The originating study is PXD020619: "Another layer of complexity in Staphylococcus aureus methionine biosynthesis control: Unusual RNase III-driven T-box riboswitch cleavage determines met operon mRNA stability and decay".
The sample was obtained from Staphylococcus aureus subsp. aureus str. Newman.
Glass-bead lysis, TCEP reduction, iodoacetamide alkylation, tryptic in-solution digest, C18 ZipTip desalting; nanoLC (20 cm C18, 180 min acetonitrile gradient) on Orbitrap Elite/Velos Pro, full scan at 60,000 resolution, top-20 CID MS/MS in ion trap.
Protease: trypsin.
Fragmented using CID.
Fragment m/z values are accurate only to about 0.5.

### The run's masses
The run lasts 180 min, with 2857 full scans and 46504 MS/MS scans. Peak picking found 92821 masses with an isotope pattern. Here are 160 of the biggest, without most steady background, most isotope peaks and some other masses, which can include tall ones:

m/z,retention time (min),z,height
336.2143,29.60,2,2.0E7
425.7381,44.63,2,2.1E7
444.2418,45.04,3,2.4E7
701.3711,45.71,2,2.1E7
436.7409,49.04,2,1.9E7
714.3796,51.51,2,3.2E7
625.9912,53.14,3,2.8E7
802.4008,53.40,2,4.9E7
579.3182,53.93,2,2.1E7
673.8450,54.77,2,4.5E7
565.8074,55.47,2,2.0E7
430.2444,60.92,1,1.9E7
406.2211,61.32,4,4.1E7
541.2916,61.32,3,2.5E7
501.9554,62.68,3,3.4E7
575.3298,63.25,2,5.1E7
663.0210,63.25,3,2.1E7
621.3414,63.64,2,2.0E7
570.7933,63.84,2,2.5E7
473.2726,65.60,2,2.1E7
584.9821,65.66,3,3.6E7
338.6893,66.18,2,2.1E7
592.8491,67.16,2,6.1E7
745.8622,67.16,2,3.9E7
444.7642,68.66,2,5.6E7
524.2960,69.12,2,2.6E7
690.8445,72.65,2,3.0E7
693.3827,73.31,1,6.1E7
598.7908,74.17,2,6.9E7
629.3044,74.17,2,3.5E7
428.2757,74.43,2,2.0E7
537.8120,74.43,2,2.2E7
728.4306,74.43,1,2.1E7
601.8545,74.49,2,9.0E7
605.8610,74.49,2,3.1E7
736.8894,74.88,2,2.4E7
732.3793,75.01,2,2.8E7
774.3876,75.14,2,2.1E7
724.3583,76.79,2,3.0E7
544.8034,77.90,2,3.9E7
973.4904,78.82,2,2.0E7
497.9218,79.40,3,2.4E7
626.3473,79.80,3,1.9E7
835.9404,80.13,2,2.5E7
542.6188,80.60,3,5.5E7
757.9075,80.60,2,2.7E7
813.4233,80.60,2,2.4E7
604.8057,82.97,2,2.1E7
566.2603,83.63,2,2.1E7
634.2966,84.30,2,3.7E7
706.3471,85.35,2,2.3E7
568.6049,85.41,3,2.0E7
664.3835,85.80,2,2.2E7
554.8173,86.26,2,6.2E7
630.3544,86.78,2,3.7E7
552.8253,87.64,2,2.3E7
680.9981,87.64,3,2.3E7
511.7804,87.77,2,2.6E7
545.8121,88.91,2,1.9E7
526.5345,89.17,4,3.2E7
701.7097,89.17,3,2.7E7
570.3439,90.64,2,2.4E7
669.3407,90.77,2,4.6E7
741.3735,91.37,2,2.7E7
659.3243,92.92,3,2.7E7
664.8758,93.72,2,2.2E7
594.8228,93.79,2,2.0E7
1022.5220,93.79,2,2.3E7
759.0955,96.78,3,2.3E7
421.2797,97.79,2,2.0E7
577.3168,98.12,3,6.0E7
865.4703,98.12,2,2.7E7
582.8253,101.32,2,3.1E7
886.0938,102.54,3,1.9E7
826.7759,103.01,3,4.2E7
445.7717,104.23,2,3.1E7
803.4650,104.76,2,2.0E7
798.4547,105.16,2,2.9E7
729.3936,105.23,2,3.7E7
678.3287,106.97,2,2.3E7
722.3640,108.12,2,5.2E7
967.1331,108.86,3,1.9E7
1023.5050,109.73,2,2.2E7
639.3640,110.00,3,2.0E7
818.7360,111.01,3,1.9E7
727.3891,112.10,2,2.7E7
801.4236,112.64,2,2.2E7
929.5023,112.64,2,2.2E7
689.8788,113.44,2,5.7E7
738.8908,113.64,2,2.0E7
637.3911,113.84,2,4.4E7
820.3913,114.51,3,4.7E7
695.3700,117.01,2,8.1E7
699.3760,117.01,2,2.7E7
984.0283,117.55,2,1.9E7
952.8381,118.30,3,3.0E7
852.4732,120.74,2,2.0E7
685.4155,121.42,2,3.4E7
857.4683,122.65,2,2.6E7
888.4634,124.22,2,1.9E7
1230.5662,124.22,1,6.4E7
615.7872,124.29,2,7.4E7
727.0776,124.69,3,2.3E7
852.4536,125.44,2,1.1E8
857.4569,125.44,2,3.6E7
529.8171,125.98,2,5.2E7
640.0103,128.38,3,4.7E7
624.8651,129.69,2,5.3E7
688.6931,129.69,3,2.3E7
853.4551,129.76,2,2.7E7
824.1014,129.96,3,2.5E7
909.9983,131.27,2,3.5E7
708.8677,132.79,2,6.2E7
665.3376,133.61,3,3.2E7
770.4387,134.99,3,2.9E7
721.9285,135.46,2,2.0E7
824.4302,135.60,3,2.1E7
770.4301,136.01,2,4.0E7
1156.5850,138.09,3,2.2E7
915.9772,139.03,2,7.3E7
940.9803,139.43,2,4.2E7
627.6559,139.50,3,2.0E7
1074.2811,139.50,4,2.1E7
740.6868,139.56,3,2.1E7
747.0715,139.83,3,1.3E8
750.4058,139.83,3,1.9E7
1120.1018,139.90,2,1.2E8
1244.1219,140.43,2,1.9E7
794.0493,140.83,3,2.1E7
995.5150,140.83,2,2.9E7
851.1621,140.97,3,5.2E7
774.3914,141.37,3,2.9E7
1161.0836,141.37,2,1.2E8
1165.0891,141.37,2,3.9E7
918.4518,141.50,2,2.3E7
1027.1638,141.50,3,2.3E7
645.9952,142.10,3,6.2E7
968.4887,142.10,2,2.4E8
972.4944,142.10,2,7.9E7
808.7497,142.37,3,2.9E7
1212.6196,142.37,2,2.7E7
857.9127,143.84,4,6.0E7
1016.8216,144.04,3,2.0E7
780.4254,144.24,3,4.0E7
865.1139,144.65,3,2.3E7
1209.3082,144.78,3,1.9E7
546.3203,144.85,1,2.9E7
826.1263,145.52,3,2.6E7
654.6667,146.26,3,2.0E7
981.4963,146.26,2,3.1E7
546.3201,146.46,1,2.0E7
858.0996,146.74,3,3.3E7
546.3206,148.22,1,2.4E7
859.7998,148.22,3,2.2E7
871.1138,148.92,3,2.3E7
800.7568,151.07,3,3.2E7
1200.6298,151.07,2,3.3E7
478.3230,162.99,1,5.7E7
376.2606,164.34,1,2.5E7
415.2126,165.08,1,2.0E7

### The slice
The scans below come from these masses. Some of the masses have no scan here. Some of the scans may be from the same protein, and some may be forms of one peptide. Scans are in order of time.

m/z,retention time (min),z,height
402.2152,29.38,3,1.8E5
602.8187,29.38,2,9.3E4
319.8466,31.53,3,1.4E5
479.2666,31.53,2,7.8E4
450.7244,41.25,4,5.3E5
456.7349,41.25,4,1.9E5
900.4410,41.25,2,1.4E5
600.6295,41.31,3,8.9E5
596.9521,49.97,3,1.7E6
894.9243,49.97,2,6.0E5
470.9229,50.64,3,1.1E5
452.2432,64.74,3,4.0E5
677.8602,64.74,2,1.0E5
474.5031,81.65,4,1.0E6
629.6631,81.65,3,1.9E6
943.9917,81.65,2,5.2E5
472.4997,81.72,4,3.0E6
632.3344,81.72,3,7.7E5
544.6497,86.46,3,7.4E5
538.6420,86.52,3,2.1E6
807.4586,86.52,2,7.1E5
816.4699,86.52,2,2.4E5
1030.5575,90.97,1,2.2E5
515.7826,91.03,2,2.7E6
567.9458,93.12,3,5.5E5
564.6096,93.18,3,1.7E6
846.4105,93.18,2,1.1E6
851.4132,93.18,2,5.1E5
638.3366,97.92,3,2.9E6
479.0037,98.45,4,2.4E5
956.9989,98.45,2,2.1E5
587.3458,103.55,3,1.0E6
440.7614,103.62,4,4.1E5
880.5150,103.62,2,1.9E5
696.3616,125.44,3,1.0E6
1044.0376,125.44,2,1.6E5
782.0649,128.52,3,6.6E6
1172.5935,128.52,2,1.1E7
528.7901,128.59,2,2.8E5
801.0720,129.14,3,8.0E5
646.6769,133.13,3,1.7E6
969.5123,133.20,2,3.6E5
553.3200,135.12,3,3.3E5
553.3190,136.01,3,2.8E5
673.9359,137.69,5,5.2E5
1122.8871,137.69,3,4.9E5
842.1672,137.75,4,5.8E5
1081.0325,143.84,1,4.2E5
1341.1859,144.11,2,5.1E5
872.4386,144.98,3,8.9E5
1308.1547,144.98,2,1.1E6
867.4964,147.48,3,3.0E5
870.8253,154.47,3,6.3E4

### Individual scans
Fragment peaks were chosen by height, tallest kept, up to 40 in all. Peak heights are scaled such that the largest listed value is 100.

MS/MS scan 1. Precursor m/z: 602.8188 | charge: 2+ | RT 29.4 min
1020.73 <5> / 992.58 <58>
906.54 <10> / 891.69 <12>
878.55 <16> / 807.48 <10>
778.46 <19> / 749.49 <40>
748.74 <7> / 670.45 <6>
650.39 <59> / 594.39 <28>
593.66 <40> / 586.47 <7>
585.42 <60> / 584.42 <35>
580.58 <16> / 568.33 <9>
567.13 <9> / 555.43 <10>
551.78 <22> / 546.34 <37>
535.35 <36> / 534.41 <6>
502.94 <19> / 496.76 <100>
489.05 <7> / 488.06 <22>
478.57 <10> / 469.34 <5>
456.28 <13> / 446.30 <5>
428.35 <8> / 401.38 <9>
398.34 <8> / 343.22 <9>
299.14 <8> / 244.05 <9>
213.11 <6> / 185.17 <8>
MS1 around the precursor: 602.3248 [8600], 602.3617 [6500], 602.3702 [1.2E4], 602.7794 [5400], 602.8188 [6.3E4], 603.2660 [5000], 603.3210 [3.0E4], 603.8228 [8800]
Match: IVNEVDHVNR(+10) (99%)
Protein: GMP synthase [glutamine-hydrolyzing] (guaA, A6QE71)
Labelled peaks: 496.76 (y8++); 650.39 (y5); 992.58 (y8); 749.49 (y6); 593.66 (parent-H2O++); 546.34 (y9++); 535.35 (y4); 488.06 (y8-H2O++); 878.55 (y7); 456.28 (b4); 807.48 (b7); 555.43 (b5); 906.54 (b8); 398.34 (y3); 299.14 (y2 or a3); 185.17 (y1); 428.35 (a4); 670.45 (b6); 213.11 (b2); 1020.73 (b9)

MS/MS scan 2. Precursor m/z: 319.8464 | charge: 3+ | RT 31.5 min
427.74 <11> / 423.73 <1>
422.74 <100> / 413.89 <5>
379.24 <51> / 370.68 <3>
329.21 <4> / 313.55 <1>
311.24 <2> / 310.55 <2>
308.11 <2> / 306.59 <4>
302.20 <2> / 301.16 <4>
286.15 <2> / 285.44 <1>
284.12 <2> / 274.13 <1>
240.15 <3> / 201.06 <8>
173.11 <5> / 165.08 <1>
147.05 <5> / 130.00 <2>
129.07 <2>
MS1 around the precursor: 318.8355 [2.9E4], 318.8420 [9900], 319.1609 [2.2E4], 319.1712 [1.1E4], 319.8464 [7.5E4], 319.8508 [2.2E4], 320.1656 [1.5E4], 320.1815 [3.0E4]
Match: ISWNKPGR (99%)
Protein: Methionyl-tRNA formyltransferase (fmt, A6QGB6)
Labelled peaks: 422.74 (y7++); 379.24 (y6++); 201.06 (b2); 173.11 (a2); 329.21 (y3); 286.15 (y5++)

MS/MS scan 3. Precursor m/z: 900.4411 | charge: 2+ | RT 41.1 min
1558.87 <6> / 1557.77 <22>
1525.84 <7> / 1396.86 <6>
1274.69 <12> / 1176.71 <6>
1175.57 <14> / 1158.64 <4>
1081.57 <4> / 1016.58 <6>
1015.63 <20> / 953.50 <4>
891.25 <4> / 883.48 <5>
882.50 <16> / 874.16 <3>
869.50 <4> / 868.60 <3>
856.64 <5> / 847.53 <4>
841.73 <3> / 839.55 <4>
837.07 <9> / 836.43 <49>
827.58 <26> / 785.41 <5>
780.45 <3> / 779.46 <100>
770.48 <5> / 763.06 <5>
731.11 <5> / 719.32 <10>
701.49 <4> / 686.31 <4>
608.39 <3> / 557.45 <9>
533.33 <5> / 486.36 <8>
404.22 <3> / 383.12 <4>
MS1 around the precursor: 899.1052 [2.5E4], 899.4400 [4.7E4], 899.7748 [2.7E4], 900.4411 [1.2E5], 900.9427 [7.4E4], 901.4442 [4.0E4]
Match: KNPGEVC(cam)PAKWEEGAK (99%)
Protein: Alkyl hydroperoxide reductase C (ahpC, P0A0B5)
Labelled peaks: 779.46 (y14++); 836.43 (y15++); 827.58 (b15++ or y15-H2O++); 1557.77 (y14); 1015.63 (y9); 882.50 (b8); 1175.57 (y10); 1274.69 (y11); 719.32 (y6); 1525.84 (b13); 1396.86 (b12); 1176.71 (y10 13C); 1558.87 (y14 13C); 1016.58 (y9 13C); 883.48 (b8 13C); 533.33 (y5); 785.41 (b7); 731.11 (y13++); 770.48 (y14-H2O++); 1158.64 (y10-NH3); 1081.57 (b10); 953.50 (b9); 847.53 (y7); 701.49 (y6-H2O); 608.39 (b6-NH3); 404.22 (y4)

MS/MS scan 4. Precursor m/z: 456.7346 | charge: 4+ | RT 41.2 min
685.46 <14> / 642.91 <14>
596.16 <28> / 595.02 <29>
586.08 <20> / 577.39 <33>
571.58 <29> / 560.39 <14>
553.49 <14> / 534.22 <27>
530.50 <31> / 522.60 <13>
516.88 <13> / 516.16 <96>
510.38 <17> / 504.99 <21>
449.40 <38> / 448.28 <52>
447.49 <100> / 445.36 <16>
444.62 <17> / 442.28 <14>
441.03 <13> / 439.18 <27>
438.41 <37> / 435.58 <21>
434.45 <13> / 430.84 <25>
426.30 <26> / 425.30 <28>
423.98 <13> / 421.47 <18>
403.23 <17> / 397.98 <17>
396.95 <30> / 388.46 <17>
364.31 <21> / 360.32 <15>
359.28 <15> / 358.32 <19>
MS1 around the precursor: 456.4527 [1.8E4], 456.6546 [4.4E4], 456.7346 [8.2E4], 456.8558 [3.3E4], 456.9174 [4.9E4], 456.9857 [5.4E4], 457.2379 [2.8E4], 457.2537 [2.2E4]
Match: no confident match

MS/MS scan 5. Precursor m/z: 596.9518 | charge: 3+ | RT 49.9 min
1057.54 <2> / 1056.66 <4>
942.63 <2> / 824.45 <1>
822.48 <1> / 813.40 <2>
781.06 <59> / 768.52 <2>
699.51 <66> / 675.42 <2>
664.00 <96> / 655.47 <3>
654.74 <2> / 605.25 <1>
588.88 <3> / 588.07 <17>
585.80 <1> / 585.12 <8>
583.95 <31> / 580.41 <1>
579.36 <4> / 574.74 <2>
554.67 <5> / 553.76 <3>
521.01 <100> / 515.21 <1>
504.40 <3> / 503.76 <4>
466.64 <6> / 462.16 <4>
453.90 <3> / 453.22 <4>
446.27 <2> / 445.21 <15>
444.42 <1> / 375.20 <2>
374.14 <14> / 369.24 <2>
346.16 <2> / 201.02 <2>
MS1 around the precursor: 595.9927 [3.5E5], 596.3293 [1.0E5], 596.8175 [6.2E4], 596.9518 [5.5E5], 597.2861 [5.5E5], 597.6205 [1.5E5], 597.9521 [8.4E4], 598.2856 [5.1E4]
Match: EVYAC(cam)C(cam)THPVLSGPAK (90%)
Protein: Ribose-phosphate pyrophosphokinase (prs, P65236)
Labelled peaks: 521.01 (y14+++); 664.00 (y12++); 699.51 (y13++); 781.06 (y14++); 583.95 (y11++); 445.21 (b4-H2O); 374.14 (b3-H2O); 466.64 (y13+++); 503.76 (y10++); 453.22 (y9++); 446.27 (b4-H2O 13C); 768.52 (y8); 375.20 (b3-H2O 13C)

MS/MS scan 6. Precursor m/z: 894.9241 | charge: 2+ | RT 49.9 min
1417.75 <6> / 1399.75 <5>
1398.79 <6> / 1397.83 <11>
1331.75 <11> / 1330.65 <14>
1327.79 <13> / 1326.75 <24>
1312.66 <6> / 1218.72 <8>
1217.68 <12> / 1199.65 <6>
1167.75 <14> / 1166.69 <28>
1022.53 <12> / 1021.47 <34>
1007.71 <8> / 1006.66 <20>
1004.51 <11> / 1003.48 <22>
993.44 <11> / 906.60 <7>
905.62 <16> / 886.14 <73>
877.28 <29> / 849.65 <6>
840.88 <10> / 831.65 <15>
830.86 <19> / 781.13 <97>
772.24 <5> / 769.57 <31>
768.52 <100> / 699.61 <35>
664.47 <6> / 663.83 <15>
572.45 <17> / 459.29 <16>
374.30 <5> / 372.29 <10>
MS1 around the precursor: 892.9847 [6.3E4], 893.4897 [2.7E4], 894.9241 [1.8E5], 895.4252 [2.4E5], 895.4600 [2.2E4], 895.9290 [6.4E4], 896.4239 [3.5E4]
Same neutral mass as scan 5, at another charge and at about the same time. The peaks in common include scan 5's y8, y12++, y13++ and y14++.
Match: EVYAC(cam)C(cam)THPVLSGPAK (99%)
Protein: Ribose-phosphate pyrophosphokinase (prs, P65236)
Labelled peaks: 768.52 (y8); 781.13 (y14++); 886.14 (parent-H2O++); 699.61 (y13++); 1021.47 (b8); 769.57 (y8 13C); 1166.69 (y11); 1326.75 (y12); 1003.48 (b8-H2O); 1006.66 (y10); 572.45 (y6); 905.62 (y9); 459.29 (y5); 663.83 (y12++); 1167.75 (y11 13C); 1330.65 (b11); 1327.79 (y12 13C); 1217.68 (b10); 1022.53 (b8 13C); 993.44 (a8); 1331.75 (b11 13C); 1397.83 (y13); 1004.51 (b8-H2O 13C); 372.29 (y4); 1218.72 (b10 13C); 1007.71 (y10 13C); 906.60 (y9 13C); 1417.75 (b12); 1398.79 (y13 13C); 1312.66 (b11-H2O); 1199.65 (b10-H2O); 374.30 (b3-H2O)

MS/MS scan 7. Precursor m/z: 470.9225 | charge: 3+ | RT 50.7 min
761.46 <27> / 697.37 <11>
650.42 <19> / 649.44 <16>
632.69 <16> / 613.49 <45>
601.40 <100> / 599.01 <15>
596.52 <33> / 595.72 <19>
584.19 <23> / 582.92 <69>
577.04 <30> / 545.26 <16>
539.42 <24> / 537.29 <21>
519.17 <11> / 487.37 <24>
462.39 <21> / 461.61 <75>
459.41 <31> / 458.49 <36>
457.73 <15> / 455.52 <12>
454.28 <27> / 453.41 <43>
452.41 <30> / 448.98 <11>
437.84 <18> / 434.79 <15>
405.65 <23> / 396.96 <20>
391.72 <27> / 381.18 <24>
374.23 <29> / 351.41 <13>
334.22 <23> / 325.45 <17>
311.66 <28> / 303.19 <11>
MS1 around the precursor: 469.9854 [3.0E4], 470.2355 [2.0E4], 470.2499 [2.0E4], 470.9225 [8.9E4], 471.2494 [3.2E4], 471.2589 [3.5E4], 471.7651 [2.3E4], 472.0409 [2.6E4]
Match: LTHANLC(cam)NINLK (99%)
Protein: Sau1hsdS2 (B0FFT7)
Labelled peaks: 601.40 (y5); 374.23 (y3); 761.46 (y6); 487.37 (y4); 381.18 (y6++); 334.22 (b3-H2O); 405.65 (b7++); 537.29 (b5); 650.42 (b6); 437.84 (y7++); 649.44 (y11++); 599.01 (y10++)

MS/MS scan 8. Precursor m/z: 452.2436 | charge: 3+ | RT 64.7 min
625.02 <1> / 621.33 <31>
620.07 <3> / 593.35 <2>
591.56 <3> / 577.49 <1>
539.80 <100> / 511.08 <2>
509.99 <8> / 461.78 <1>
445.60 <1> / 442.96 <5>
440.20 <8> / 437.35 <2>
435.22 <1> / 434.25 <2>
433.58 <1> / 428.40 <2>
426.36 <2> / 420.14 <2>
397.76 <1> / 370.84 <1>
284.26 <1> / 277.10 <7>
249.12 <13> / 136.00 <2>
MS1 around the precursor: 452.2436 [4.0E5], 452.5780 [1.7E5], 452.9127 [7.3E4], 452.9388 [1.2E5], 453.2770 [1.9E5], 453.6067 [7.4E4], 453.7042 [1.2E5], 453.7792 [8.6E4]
Match: IYGVQFHPEVR(+10) (99%)
Protein: GMP synthase [glutamine-hydrolyzing] (guaA, A6QE71)
Labelled peaks: 539.80 (y9++); 621.33 (y10++); 249.12 (a2); 509.99 (y4); 277.10 (b2); 511.08 (y4 13C)

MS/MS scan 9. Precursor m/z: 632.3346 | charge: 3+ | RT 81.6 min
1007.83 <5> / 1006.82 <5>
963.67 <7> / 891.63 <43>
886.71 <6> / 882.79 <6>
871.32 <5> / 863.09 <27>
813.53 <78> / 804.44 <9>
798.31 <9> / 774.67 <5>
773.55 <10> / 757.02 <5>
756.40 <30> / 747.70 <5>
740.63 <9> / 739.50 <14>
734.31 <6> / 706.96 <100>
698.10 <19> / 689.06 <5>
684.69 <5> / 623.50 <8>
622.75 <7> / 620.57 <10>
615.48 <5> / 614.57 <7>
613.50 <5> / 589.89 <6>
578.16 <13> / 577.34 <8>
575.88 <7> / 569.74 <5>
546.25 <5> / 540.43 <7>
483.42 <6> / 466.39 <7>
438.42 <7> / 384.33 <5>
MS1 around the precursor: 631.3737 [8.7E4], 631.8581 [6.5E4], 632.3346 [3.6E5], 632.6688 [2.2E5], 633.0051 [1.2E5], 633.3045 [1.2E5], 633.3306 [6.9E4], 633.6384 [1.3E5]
Match: LGVNVFSVSTDTHFVHK(+8) (99%)
Protein: Alkyl hydroperoxide reductase C (ahpC, P0A0B5)
Labelled peaks: 706.96 (y12++); 813.53 (y14++); 891.63 (y16++ or y7); 756.40 (y13++); 863.09 (y15++); 698.10 (y12-H2O++); 798.31 (b8-H2O); 804.44 (y14-H2O++); 540.43 (y9++); 483.42 (b5); 589.89 (y10++); 384.33 (b4)

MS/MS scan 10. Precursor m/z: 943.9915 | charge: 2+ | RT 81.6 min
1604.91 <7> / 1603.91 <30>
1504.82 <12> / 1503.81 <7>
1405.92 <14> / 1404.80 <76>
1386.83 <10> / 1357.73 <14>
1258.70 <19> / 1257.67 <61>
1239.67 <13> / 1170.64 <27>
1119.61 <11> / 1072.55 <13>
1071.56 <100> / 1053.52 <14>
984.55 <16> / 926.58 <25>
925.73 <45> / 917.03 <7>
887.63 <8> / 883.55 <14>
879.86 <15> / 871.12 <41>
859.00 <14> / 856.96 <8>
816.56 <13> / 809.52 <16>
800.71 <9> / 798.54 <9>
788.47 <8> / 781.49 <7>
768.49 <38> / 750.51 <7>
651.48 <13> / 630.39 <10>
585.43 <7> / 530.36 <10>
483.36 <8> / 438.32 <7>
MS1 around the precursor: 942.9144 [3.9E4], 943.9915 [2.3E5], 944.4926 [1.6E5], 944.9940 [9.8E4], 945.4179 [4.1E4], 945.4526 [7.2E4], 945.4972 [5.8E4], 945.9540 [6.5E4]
Relative to scan 9, the neutral mass is about 8.01 Da lighter. Recurring here: scan 9's b5. Moved by the same mass, divided by the ion's charge: that scan's y14++ to 809.52, y15++ to 859.00.
Match: LGVNVFSVSTDTHFVHK (99%)
Protein: Alkyl hydroperoxide reductase C (ahpC, P0A0B5)
Labelled peaks: 1071.56 (y9); 1404.80 (y12); 1257.67 (y11); 871.12 (b16++); 768.49 (y6); 1603.91 (b15); 1170.64 (y10); 1258.70 (y11 13C); 984.55 (y8); 809.52 (y14++); 883.55 (y7); 1053.52 (y9-H2O); 1405.92 (y12 13C); 1357.73 (b13); 859.00 (y15++); 1072.55 (y9 13C); 816.56 (b8); 1239.67 (y11-H2O); 1504.82 (b14); 1119.61 (b11); 530.36 (y4); 1386.83 (y12-H2O); 630.39 (b6); 798.54 (b8-H2O); 483.36 (b5); 887.63 (y16++); 788.47 (a8); 750.51 (y6-H2O); 1503.81 (y13); 1604.91 (b15 13C)

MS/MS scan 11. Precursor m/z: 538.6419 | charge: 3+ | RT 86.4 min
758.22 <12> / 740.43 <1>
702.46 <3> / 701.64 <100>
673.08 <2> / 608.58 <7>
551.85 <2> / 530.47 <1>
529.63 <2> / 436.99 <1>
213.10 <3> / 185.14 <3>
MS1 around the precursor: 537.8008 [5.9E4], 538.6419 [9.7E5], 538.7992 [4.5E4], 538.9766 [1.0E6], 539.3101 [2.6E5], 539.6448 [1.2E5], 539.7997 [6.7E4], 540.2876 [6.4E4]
Match: VLGEITEDKLEIVR (90%)
Protein: GMP synthase [glutamine-hydrolyzing] (guaA, A6QE71)
Labelled peaks: 701.64 (y12++); 758.22 (y13++); 608.58 (y10++); 185.14 (a2); 213.10 (b2); 551.85 (y9++)

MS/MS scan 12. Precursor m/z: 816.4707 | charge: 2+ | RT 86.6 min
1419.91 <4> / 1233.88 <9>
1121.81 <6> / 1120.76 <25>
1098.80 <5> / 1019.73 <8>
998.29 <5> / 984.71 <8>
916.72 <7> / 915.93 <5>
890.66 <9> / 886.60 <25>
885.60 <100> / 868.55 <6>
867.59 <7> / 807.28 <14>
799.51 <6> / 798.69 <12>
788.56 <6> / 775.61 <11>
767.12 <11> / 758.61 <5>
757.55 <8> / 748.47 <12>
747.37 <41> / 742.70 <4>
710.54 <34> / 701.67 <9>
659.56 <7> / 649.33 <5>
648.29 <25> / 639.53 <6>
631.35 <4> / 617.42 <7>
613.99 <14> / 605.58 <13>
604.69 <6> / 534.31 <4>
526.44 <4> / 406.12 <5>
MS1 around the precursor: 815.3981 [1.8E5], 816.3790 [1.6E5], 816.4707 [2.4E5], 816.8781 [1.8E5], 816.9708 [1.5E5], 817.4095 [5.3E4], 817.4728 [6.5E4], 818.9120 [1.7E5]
Relative to scan 11, the neutral mass is about 18.02 Da heavier. Shifted by that mass, divided by the ion's charge: that scan's y10++ to 617.42, y12++ to 710.54, y13++ to 767.12.
Match: VLGEITEDK(+8)LEIVR(+10) (99%)
Protein: GMP synthase [glutamine-hydrolyzing] (guaA, A6QE71)
Labelled peaks: 710.54 (y12++); 1120.76 (y9); 775.61 (y6); 767.12 (y13++); 1233.88 (y10); 890.66 (y7); 701.67 (y12-H2O++); 1019.73 (y8); 757.55 (y6-H2O); 617.42 (y10++); 639.53 (y5); 1121.81 (y9 13C); 526.44 (y4); 742.70 (b7)

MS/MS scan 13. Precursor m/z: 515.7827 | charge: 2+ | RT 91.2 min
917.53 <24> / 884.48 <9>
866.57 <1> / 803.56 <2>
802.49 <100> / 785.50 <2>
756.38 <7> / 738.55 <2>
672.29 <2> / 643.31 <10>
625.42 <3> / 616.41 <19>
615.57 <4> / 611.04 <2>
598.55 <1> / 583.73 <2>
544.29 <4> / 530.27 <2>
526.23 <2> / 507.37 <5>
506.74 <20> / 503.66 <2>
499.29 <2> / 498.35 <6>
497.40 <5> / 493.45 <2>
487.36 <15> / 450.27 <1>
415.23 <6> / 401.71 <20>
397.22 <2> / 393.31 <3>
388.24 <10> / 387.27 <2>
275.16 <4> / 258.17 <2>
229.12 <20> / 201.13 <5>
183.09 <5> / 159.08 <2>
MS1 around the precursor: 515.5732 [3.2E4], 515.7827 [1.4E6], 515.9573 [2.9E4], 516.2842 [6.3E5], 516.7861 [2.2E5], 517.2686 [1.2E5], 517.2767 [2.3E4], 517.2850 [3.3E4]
Match: IDWEVLQK (99%)
Protein: GMP synthase [glutamine-hydrolyzing] (guaA, A6QE71)
Labelled peaks: 802.49 (y6); 917.53 (y7); 229.12 (b2); 506.74 (parent-H2O++); 401.71 (y6++); 616.41 (y5); 487.36 (y4); 388.24 (y3); 643.31 (b5); 884.48 (b7); 756.38 (b6); 415.23 (b3); 201.13 (a2); 275.16 (y2); 544.29 (b4); 625.42 (b5-H2O); 803.56 (y6 13C); 526.23 (b4-H2O); 397.22 (b3-H2O); 159.08 (W immonium); 387.27 (a3)

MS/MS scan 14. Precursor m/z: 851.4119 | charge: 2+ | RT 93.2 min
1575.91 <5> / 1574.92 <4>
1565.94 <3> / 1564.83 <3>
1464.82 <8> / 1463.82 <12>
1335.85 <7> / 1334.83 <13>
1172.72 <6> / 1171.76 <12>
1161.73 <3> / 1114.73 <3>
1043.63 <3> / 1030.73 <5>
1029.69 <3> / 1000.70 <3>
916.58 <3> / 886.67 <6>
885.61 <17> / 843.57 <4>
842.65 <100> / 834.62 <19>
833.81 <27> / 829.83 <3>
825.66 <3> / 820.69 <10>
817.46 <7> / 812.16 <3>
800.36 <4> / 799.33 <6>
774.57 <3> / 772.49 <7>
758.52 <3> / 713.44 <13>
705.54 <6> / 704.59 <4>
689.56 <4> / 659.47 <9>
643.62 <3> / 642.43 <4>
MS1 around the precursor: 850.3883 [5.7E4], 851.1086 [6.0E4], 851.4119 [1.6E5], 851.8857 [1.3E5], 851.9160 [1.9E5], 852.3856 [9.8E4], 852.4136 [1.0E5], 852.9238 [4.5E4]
Match: HTEYGNDLLNNFVR(+10) (99%)
Protein: GMP synthase [glutamine-hydrolyzing] (guaA, A6QE71)
Labelled peaks: 842.65 (parent-H2O++); 885.61 (y7); 1334.83 (y11); 1463.82 (y12); 1171.76 (y10); 659.47 (y5); 1464.82 (y12 13C); 772.49 (y6); 1335.85 (y11 13C); 817.46 (b7); 1172.72 (y10 13C); 886.67 (y7 13C); 799.33 (b7-H2O); 642.43 (y5-NH3); 1564.83 (y13); 1114.73 (y9); 1043.63 (b9); 1000.70 (y8); 1565.94 (y13 13C)

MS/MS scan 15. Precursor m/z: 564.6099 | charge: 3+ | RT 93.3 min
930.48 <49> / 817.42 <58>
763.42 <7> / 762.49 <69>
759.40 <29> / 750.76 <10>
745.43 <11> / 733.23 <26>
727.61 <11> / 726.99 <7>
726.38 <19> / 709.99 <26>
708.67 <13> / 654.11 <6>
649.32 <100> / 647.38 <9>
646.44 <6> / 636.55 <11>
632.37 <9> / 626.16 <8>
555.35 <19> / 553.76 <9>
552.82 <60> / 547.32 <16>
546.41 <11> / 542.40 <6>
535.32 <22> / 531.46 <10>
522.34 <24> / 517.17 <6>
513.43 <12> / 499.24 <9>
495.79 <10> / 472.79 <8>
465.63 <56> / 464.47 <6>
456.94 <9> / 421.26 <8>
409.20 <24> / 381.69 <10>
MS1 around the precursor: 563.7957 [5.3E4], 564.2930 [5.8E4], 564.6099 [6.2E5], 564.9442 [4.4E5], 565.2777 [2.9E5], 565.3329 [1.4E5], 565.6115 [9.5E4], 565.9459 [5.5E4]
Compared with scan 14, this peptide measures about 10.00 Da lighter. Recurring here: that scan's b7. Shifted by that mass: scan 14's y5 to 649.32, y6 to 762.49.
Match: HTEYGNDLLNNFVR (99%)
Protein: GMP synthase [glutamine-hydrolyzing] (guaA, A6QE71)
Labelled peaks: 649.32 (y5); 762.49 (y6); 552.82 (y9++); 817.42 (b7); 465.63 (b8++); 930.48 (b8); 759.40 (b13++); 709.99 (b12++); 409.20 (b7++); 522.34 (b9++); 535.32 (y4); 513.43 (b9-H2O++); 636.55 (b11++); 745.43 (y6-NH3); 495.79 (y8++); 456.94 (b8-H2O++); 632.37 (y5-NH3); 421.26 (y3); 763.42 (y6 13C); 654.11 (y11-H2O++)

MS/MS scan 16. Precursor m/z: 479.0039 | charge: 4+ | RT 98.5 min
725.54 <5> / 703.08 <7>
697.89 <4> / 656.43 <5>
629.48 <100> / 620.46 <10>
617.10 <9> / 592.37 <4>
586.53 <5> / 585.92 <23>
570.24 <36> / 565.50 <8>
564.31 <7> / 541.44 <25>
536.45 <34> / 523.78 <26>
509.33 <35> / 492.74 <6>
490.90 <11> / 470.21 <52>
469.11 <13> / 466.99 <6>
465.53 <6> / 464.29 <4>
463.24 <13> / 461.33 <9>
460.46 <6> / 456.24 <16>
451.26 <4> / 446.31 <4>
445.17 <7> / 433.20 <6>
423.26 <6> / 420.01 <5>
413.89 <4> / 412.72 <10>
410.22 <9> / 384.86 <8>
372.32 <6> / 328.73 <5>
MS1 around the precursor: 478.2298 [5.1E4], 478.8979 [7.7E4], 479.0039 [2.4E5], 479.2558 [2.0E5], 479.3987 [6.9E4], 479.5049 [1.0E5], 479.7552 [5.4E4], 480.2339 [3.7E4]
Match: (+26)-LGVNVFSVSTDTHFVHK (80%)
Protein: Alkyl hydroperoxide reductase C (ahpC, P0A0B5), if the peptide is right
Labelled peaks: 629.48 (y11++); 509.33 (b5); 536.45 (y9++); 585.92 (y10++); 456.24 (b9-H2O++); 469.11 (y12+++); 412.72 (b8-H2O++); 620.46 (y11-H2O++); 410.22 (b4); 703.08 (y12++); 492.74 (y8++); 656.43 (b6)

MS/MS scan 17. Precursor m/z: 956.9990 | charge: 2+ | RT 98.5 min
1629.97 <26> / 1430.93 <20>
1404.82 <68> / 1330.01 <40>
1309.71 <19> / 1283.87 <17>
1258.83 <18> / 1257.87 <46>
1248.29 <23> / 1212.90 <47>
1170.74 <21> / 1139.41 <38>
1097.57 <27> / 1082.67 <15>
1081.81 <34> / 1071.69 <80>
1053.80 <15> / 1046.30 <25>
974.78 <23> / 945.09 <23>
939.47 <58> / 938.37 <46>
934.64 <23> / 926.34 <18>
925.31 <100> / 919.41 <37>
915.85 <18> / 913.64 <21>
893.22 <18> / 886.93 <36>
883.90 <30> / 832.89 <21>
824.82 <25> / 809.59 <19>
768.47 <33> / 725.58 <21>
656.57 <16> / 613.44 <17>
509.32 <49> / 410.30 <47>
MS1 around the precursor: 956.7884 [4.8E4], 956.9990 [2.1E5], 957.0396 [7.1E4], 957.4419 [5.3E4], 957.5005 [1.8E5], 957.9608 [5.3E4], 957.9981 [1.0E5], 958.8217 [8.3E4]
Against scan 10, this peptide measures about 26.02 Da heavier. Recurring here: that scan's y6, y9, y10, y11, y12 and y14++. Shifted by that mass: scan 10's b5 to 509.32, b6 to 656.57, b15 to 1629.97.
Match: (+26)-LGVNVFSVSTDTHFVHK (80%)
Protein: Alkyl hydroperoxide reductase C (ahpC, P0A0B5), if the peptide is right
Labelled peaks: 1071.69 (y9); 1404.82 (y12); 509.32 (b5); 410.30 (b4); 1257.87 (y11); 768.47 (y6); 1629.97 (b15); 725.58 (b7-H2O); 1170.74 (y10); 809.59 (y14++); 1258.83 (y11 13C); 656.57 (b6)

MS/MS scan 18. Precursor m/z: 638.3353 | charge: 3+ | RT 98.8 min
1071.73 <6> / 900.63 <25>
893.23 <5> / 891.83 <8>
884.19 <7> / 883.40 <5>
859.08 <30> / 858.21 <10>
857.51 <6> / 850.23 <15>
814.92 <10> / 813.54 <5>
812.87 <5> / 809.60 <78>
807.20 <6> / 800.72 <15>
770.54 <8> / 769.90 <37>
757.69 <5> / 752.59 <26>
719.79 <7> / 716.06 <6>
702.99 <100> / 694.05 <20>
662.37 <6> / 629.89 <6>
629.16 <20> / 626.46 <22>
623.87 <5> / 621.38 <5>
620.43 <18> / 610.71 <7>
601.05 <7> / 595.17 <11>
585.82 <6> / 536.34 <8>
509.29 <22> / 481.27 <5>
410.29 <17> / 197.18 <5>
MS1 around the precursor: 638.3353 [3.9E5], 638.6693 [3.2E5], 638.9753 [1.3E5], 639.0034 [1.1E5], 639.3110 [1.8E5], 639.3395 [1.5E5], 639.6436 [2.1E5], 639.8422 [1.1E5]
Against scan 10, the neutral mass is about 26.02 Da heavier. Shared peaks include that scan's y7, y9, y14++ and y15++. Moved by the same mass, divided by the ion's charge: scan 10's b5 to 509.29, b16++ to 884.19.
Match: (+26)-LGVNVFSVSTDTHFVHK (75%)
Protein: Alkyl hydroperoxide reductase C (ahpC, P0A0B5), if the peptide is right
Labelled peaks: 702.99 (y12++); 809.60 (y14++); 859.08 (y15++); 752.59 (y13++); 509.29 (b5); 694.05 (y12-H2O++); 629.16 (y11++); 620.43 (y11-H2O++); 410.29 (b4); 800.72 (y14-H2O++ or y14-NH3++); 536.34 (y9++); 884.19 (b16++); 585.82 (y10++); 1071.73 (y9); 623.87 (b12++); 481.27 (a5); 883.40 (y7); 197.18 (b2)

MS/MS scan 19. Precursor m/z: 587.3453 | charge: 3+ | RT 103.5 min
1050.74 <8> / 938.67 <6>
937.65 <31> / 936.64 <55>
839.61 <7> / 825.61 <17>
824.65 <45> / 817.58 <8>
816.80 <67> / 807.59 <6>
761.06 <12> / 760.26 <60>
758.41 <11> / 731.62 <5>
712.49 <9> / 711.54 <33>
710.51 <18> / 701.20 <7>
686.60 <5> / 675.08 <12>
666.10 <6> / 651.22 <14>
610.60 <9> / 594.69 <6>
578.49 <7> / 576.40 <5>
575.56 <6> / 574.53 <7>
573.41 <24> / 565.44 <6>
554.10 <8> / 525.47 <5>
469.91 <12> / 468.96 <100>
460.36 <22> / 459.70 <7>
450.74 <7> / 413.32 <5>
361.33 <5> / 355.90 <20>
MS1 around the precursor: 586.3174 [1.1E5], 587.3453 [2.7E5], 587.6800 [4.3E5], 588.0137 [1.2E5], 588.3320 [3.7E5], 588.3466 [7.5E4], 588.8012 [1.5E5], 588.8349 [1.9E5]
Match: KLGIELGIPEHLVWR (99%)
Protein: GMP synthase [glutamine-hydrolyzing] (guaA, A6QE71)
Labelled peaks: 468.96 (y7++); 816.80 (y14++); 760.26 (y13++); 936.64 (y7); 824.65 (b8); 711.54 (b7); 937.65 (y7 13C); 573.41 (y4); 460.36 (y3); 355.90 (y5++); 710.51 (y5); 825.61 (b8 13C); 651.22 (b12++); 675.08 (y11++); 610.60 (y10++); 712.49 (b7 13C); 554.10 (y9++); 1050.74 (b10); 574.53 (y4 13C); 839.61 (y6); 594.69 (b11++); 666.10 (y11-H2O++); 525.47 (y8++); 361.33 (y2); 731.62 (y12++)

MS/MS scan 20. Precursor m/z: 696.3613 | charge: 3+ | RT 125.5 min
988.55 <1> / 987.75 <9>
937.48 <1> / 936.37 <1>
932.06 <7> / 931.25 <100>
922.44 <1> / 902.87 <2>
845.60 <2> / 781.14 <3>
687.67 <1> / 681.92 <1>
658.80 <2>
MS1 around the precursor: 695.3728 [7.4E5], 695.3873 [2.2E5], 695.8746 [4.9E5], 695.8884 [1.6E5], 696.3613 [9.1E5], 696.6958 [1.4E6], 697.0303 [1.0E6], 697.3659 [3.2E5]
Match: IIGNEFVYVFDDEASKLK (90%)
Protein: GMP synthase [glutamine-hydrolyzing] (guaA, A6QE71)
Labelled peaks: 931.25 (y16++); 987.75 (y17++); 781.14 (y13++); 658.80 (y17+++); 902.87 (y15++)

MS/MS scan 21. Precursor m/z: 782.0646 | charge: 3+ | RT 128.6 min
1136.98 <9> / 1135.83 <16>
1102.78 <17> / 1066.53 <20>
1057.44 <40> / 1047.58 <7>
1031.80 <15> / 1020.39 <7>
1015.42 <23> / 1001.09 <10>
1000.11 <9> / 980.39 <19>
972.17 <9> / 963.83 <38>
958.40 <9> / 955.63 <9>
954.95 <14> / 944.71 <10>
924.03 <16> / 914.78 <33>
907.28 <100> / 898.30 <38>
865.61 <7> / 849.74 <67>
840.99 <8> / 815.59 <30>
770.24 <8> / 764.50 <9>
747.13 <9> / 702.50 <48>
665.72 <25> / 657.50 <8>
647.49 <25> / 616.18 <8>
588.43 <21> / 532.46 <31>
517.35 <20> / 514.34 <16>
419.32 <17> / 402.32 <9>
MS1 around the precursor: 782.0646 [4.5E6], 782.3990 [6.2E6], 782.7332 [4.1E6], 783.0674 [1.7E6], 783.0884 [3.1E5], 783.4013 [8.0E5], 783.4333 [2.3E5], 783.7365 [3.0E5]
Match: GTFIIDPDGVVQASEINADGIGR (99%)
Protein: Alkyl hydroperoxide reductase C (ahpC, P0A0B5)
Labelled peaks: 907.28 (y18++); 849.74 (y17++); 702.50 (y7); 1057.44 (b21++); 963.83 (y19++); 898.30 (y18-H2O++); 914.78 (b18++); 532.46 (b5); 815.59 (y8); 647.49 (b6); 665.72 (y13++); 588.43 (y6); 517.35 (y5); 419.32 (b4); 1102.78 (y11); 514.34 (b5-H2O); 944.71 (y9); 972.17 (b19++); 402.32 (y4); 616.18 (y12++); 657.50 (b13++); 1020.39 (y20++)

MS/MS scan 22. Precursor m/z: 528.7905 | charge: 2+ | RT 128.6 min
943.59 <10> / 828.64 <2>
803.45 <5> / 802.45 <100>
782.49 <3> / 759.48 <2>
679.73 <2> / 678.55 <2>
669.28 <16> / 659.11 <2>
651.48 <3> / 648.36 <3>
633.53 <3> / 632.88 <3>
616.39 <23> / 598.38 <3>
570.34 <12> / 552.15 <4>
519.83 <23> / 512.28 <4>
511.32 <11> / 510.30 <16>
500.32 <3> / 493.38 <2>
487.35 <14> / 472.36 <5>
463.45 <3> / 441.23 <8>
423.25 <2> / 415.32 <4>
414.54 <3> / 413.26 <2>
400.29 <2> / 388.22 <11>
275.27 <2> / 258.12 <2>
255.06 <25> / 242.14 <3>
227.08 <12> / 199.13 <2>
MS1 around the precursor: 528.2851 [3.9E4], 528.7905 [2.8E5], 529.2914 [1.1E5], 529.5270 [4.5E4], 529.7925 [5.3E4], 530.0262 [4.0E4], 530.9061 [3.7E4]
Match: unidentified

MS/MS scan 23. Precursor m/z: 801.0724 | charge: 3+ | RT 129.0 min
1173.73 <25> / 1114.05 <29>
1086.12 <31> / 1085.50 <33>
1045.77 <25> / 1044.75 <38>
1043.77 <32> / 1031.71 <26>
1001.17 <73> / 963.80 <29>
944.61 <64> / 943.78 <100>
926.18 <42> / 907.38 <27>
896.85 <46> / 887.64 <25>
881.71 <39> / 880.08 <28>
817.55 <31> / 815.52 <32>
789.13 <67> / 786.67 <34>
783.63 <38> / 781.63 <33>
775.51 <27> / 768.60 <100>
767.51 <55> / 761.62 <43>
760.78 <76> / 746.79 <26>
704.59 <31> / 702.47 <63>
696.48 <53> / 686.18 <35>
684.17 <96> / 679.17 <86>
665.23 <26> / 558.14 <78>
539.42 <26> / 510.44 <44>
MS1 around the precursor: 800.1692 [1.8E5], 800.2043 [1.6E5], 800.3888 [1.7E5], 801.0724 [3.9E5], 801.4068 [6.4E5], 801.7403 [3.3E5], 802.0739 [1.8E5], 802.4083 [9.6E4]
Match: (cam)-GTFIIDPDGVVQASEINADGIGR (35%)
Protein: Alkyl hydroperoxide reductase C (ahpC, P0A0B5), if the peptide is right
Labelled peaks: 702.47 (y7); 686.18 (b13++); 1085.50 (b21++); 815.52 (y8); 704.59 (b6); 1114.05 (b22++); 963.80 (y19++); 907.38 (y18++ or b17++); 1031.71 (y10); 665.23 (y13++)

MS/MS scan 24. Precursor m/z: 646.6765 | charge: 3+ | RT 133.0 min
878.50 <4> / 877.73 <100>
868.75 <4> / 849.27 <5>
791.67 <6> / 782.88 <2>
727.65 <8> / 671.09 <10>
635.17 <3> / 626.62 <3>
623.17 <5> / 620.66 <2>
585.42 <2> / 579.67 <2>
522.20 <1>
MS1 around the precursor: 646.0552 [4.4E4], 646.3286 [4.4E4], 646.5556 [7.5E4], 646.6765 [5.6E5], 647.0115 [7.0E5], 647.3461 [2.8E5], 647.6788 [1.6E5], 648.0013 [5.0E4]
Match: AIGDQLTC(cam)IFVDHGLLR(+10) (90%)
Protein: GMP synthase [glutamine-hydrolyzing] (guaA, A6QE71)
Labelled peaks: 877.73 (y15++ or b16++); 671.09 (y11++); 791.67 (y13++); 623.17 (y16+++); 849.27 (y14++); 620.66 (y10++)

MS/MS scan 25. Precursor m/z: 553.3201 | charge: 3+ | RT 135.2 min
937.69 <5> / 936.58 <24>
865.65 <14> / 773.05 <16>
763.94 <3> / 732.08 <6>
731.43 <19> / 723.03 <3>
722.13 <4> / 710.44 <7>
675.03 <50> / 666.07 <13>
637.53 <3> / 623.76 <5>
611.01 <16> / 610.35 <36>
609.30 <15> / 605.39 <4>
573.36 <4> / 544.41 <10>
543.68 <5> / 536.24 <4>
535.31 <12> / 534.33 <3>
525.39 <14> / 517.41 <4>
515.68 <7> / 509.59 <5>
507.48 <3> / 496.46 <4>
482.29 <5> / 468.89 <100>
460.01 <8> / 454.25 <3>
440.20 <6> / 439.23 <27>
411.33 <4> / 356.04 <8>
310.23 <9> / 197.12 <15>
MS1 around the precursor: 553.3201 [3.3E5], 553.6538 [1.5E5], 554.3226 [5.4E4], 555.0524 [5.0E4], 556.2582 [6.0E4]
Against scan 19, the neutral mass is about 102.08 Da lighter. Recurring here: that scan's y5, y5++, y7, y7++, y8++, y10++, y11++ and y12++. Shifted by that mass: scan 19's b7 to 609.30 (b6 here).
Match: (+26)-LGIELGIPEHLVWR (75%)
Protein: GMP synthase [glutamine-hydrolyzing] (guaA, A6QE71), if the peptide is right
Labelled peaks: 468.89 (y7++); 675.03 (y11++); 610.35 (y10++); 439.23 (b4); 936.58 (y7); 731.43 (y12++); 197.12 (b2); 609.30 (b6); 525.39 (y8++); 666.07 (y11-H2O++); 310.23 (b3); 356.04 (y5++); 710.44 (y5); 440.20 (b4 13C); 937.69 (y7 13C); 573.36 (y4)

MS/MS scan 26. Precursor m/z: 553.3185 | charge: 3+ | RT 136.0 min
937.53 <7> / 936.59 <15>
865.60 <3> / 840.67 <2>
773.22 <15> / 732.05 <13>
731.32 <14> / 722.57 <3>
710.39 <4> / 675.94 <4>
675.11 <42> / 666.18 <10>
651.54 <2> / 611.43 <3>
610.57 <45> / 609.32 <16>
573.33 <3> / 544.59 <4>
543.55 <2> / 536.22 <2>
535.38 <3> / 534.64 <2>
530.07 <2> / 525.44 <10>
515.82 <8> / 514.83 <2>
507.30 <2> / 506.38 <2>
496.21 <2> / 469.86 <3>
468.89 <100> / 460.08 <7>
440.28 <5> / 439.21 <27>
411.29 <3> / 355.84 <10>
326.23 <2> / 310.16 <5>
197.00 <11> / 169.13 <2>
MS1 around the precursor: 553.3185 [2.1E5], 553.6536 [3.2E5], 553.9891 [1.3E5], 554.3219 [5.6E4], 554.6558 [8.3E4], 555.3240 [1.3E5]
Against scan 19, this peptide measures about 102.08 Da lighter. The peaks in common include scan 19's y5, y5++, y7, y7++, y8++, y10++, y11++ and y12++. Shifted by that mass: scan 19's b7 to 609.32 (b6 here).
Match: (+26)-LGIELGIPEHLVWR (80%)
Protein: GMP synthase [glutamine-hydrolyzing] (guaA, A6QE71), if the peptide is right
Labelled peaks: 468.89 (y7++); 610.57 (y10++); 675.11 (y11++); 439.21 (b4); 609.32 (b6); 936.59 (y7); 731.32 (y12++); 197.00 (b2); 666.18 (y11-H2O++ or y11-NH3++); 525.44 (y8++); 355.84 (y5++); 937.53 (y7 13C); 310.16 (b3); 440.28 (b4 13C); 710.39 (y5); 573.33 (y4); 169.13 (a2)

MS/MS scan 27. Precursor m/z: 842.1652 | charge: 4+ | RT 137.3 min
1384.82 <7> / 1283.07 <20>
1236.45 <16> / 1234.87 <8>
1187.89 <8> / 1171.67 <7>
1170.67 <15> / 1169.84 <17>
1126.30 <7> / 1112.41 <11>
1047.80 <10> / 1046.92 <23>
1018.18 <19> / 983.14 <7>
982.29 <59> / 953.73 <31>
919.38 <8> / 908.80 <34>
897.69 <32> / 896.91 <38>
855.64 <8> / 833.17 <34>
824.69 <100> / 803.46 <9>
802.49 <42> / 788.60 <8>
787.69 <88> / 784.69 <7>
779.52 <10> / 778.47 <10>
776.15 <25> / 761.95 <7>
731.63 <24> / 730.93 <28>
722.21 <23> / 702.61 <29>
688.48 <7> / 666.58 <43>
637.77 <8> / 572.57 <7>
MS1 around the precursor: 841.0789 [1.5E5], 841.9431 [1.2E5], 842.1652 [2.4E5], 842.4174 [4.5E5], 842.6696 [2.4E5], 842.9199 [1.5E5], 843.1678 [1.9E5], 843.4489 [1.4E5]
Match: SHHNVGGLPEDMEFELIEPINTLFKDEVR (90%)
Protein: GMP synthase [glutamine-hydrolyzing] (guaA, A6QE71)
Labelled peaks: 982.29 (y16++); 666.58 (y11++); 802.49 (b8); 896.91 (b16++); 908.80 (y15++); 953.73 (b17++); 702.61 (b13++); 730.93 (y12++); 776.15 (b14++); 1046.92 (y17++); 1283.07 (y21++); 1018.18 (b18++); 1169.84 (y19++); 1112.41 (y18++); 803.46 (b8 13C); 855.64 (y21+++); 1234.87 (y10); 637.77 (b12++); 572.57 (b11++)

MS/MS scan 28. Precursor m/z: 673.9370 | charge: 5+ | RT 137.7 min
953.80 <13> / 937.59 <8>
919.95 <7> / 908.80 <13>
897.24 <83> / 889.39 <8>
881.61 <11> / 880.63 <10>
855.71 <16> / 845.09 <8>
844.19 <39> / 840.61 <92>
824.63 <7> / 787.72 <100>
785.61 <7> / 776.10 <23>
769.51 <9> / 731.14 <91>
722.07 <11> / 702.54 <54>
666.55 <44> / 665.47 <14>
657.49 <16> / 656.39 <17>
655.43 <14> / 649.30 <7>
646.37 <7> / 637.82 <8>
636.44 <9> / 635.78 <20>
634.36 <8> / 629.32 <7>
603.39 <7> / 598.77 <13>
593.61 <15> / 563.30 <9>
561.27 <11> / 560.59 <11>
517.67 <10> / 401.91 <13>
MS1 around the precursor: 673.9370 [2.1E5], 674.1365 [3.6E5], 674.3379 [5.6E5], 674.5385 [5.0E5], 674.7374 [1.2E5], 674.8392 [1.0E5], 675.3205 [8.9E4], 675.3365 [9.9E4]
Same neutral mass as scan 27, in a different charge state and at about the same time. The peaks in common include that scan's b13++, b14++, b16++, b17++, y11++, y12++, y15++ and y21+++.
Match: SHHNVGGLPEDMEFELIEPINTLFKDEVR (90%)
Protein: GMP synthase [glutamine-hydrolyzing] (guaA, A6QE71)
Labelled peaks: 840.61 (b15++); 731.14 (y12++); 897.24 (b16++); 702.54 (b13++); 666.55 (y11++); 844.19 (y14++); 776.10 (b14++); 855.71 (y21+++); 401.91 (b8++); 953.80 (b17++); 908.80 (y15++); 517.67 (b14+++); 563.30 (y14+++ or b11-H2O++); 637.82 (b12++); 889.39 (y7-NH3); 629.32 (y5-NH3); 646.37 (y5)

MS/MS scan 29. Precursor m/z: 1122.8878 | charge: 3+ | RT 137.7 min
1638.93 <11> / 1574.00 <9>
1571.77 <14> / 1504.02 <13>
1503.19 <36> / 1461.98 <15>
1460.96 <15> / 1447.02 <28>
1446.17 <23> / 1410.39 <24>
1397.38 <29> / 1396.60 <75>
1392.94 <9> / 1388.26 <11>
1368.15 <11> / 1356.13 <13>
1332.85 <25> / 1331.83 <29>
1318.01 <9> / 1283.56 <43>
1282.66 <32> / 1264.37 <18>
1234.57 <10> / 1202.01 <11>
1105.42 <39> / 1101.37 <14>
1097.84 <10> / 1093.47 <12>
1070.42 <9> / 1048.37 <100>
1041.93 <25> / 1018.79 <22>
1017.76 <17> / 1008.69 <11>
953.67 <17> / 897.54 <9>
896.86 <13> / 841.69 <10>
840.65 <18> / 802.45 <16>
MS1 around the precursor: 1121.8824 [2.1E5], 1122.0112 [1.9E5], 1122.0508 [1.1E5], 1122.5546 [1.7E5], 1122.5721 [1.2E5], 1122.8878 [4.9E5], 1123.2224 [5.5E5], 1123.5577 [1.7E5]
Match: SHHNVGGLPEDMEFELIEPINTLFKDEVR via the M+1 peak (80%) or SHHNVGGLPEDMEFELIEPIN(deam)TLFKDEVR (10%)
Deamidation and a 13C precursor both add about 1 Da.
Protein: GMP synthase [glutamine-hydrolyzing] (guaA, A6QE71)
Labelled peaks for the leading candidate: 1396.60 (y24++); 1503.19 (y26++); 1282.66 (y21++); 1331.83 (y11); 1332.85 (y11 13C); 1446.17 (y25++); 840.65 (b15++); 953.67 (b17++); 802.45 (b8); 1461.98 (y12 13C); 1460.96 (y12); 1571.77 (y27++); 896.86 (b16++); 1368.15 (y23++); 1234.57 (y10 or y20++); 1574.00 (y13)

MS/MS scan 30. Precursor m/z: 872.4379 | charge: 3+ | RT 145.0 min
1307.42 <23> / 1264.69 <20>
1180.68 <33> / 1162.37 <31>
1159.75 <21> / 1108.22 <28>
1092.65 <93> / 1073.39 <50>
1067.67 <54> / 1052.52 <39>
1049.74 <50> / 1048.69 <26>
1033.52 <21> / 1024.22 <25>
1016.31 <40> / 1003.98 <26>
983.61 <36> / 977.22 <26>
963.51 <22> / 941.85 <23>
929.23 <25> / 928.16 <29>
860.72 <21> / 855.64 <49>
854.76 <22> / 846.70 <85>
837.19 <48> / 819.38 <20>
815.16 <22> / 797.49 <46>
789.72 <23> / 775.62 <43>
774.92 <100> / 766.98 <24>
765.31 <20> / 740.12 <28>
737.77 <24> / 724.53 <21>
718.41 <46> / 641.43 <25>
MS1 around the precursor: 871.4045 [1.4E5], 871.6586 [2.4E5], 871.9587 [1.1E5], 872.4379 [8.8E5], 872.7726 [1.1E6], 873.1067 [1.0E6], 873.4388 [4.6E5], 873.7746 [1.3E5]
Match: EIWQYFTVLPNIQSVGVMGDYR (90%)
Protein: GMP synthase [glutamine-hydrolyzing] (guaA, A6QE71)
Labelled peaks: 774.92 (y14++); 1067.67 (b8); 1073.39 (b19-H2O++); 797.49 (y7); 718.41 (y13++); 983.61 (y9); 1180.68 (b9); 641.43 (y5); 860.72 (b14++)

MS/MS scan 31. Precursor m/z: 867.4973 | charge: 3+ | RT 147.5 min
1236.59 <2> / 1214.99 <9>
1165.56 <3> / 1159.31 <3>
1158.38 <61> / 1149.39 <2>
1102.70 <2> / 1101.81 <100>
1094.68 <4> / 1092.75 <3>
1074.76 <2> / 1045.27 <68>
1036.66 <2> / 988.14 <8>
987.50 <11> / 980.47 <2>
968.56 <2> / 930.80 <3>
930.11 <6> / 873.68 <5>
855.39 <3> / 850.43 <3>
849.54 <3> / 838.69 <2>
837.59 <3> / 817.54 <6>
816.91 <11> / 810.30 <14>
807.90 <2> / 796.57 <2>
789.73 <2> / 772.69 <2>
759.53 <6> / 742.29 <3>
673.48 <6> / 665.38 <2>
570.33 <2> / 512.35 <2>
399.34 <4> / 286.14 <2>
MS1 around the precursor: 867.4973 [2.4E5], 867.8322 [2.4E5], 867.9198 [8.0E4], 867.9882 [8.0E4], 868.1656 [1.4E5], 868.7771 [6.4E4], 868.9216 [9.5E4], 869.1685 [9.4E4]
Match: TAIIIDDIIDTAGTITLAAQALK(+8)DK(+8) (99%)
Protein: Ribose-phosphate pyrophosphokinase (prs, P65236)
Labelled peaks: 1101.81 (y21++); 1045.27 (y20++); 1158.38 (y22++); 810.30 (y23+++); 816.91 (y16++); 987.50 (y19++); 1214.99 (y23++ or b24-H2O++); 930.11 (y18++); 759.53 (y15++); 673.48 (y13++); 873.68 (y17++); 399.34 (b4); 1092.75 (y21-H2O++); 855.39 (b8); 742.29 (b7); 512.35 (b5); 286.14 (b3); 968.56 (b9)

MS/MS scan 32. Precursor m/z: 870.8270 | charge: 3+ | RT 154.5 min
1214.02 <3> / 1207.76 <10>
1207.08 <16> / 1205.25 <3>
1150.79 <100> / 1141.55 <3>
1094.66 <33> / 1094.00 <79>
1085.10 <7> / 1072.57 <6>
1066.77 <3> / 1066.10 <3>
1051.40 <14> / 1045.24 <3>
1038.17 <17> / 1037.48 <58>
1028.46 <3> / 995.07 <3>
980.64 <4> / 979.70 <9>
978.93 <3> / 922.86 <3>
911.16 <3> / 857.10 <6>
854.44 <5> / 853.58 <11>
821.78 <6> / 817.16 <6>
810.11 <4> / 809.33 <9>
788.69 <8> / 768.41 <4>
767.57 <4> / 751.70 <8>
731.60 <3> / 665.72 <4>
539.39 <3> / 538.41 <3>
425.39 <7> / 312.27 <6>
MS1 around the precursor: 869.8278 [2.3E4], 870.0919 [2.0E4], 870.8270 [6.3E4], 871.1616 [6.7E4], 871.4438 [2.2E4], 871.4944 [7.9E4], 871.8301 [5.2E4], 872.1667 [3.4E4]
Match: (+26)-TAIIIDDIIDTAGTITLAAQALKDK (40%)
Protein: Ribose-phosphate pyrophosphokinase (prs, P65236), if the peptide is right
Labelled peaks: 1094.00 (y21++); 1037.48 (y20++); 1207.08 (y23++); 853.58 (a8); 979.70 (y19++); 809.33 (y16++); 751.70 (y15++); 425.39 (b4); 312.27 (b3); 768.41 (b7); 665.72 (y13++); 538.41 (b5)

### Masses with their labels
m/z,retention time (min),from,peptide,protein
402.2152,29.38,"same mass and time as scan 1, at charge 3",IVNEVDHVNR(+10),guaA
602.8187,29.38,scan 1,IVNEVDHVNR(+10),guaA
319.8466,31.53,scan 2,ISWNKPGR,fmt
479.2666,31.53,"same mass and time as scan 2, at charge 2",ISWNKPGR,fmt
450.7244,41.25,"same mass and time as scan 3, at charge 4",KNPGEVC(cam)PAKWEEGAK,ahpC
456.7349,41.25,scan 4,unknown,-
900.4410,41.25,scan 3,KNPGEVC(cam)PAKWEEGAK,ahpC
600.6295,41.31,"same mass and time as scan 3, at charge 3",KNPGEVC(cam)PAKWEEGAK,ahpC
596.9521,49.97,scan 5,EVYAC(cam)C(cam)THPVLSGPAK,prs
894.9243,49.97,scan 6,EVYAC(cam)C(cam)THPVLSGPAK,prs
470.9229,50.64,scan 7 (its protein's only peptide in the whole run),LTHANLC(cam)NINLK,Sau1hsdS2 (B0FFT7) (rests on one peptide)
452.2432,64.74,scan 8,IYGVQFHPEVR(+10),guaA
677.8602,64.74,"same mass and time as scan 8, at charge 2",IYGVQFHPEVR(+10),guaA
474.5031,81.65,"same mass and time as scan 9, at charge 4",LGVNVFSVSTDTHFVHK(+8),ahpC
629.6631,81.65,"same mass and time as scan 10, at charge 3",LGVNVFSVSTDTHFVHK,ahpC
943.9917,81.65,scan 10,LGVNVFSVSTDTHFVHK,ahpC
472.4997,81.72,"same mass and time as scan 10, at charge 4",LGVNVFSVSTDTHFVHK,ahpC
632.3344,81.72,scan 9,LGVNVFSVSTDTHFVHK(+8),ahpC
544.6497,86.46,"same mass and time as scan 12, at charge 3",VLGEITEDK(+8)LEIVR(+10),guaA
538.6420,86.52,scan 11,VLGEITEDKLEIVR,guaA
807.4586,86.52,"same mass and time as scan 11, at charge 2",VLGEITEDKLEIVR,guaA
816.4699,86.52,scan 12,VLGEITEDK(+8)LEIVR(+10),guaA
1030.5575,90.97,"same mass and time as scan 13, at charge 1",IDWEVLQK,guaA
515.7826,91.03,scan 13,IDWEVLQK,guaA
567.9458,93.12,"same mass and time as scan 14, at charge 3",HTEYGNDLLNNFVR(+10),guaA
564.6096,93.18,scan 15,HTEYGNDLLNNFVR,guaA
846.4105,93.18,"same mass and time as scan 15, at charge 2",HTEYGNDLLNNFVR,guaA
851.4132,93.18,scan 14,HTEYGNDLLNNFVR(+10),guaA
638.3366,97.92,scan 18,(+26)-LGVNVFSVSTDTHFVHK (uncertain),"ahpC, if the peptide is right"
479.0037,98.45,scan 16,(+26)-LGVNVFSVSTDTHFVHK (uncertain),"ahpC, if the peptide is right"
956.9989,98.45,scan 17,(+26)-LGVNVFSVSTDTHFVHK (uncertain),"ahpC, if the peptide is right"
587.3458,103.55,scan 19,KLGIELGIPEHLVWR,guaA
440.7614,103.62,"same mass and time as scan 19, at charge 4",KLGIELGIPEHLVWR,guaA
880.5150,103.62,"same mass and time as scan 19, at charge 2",KLGIELGIPEHLVWR,guaA
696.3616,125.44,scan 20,IIGNEFVYVFDDEASKLK,guaA
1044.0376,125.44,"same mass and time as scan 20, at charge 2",IIGNEFVYVFDDEASKLK,guaA
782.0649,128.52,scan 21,GTFIIDPDGVVQASEINADGIGR,ahpC
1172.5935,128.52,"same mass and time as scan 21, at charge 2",GTFIIDPDGVVQASEINADGIGR,ahpC
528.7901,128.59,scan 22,unknown,-
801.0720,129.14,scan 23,(cam)-GTFIIDPDGVVQASEINADGIGR (only a guess),"ahpC, if the peptide is right"
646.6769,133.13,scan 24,AIGDQLTC(cam)IFVDHGLLR(+10),guaA
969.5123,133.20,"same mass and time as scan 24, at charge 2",AIGDQLTC(cam)IFVDHGLLR(+10),guaA
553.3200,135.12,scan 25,(+26)-LGIELGIPEHLVWR (uncertain),"guaA, if the peptide is right"
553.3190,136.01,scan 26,(+26)-LGIELGIPEHLVWR (uncertain),"guaA, if the peptide is right"
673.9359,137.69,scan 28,SHHNVGGLPEDMEFELIEPINTLFKDEVR,guaA
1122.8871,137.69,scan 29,SHHNVGGLPEDMEFELIEPINTLFKDEVR via the M+1 peak (uncertain),guaA
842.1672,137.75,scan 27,SHHNVGGLPEDMEFELIEPINTLFKDEVR,guaA
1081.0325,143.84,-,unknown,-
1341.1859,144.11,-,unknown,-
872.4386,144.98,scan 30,EIWQYFTVLPNIQSVGVMGDYR,guaA
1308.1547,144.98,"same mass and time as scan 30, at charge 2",EIWQYFTVLPNIQSVGVMGDYR,guaA
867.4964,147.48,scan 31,TAIIIDDIIDTAGTITLAAQALK(+8)DK(+8),prs
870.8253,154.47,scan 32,(+26)-TAIIIDDIIDTAGTITLAAQALKDK (only a guess),"prs, if the peptide is right"

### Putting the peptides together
- Scans 1, 8, 11, 12, 13, 14, 15, 19, 20, 24, 27, 28, 29 and 30: 10 peptides of GMP synthase [glutamine-hydrolyzing] (guaA, A6QE71). These scans cover residues 166-190, 241-257, 301-318, 345-388, 400-413, 431-452, 476-483 and 488-497 of its 513 residues. Scans 25 and 26 may belong here too.
- Scans 3, 9, 10 and 21: 3 peptides of Alkyl hydroperoxide reductase C (ahpC, P0A0B5). These scans cover residues 66-82, 123-145 and 162-177 of its 189 residues. Scans 16, 17, 18 and 23 may belong here too.
- Scans 5, 6 and 31: 2 peptides of Ribose-phosphate pyrophosphokinase (prs, P65236). These scans cover residues 223-247 and 251-266 of its 321 residues. Scan 32 may belong here too.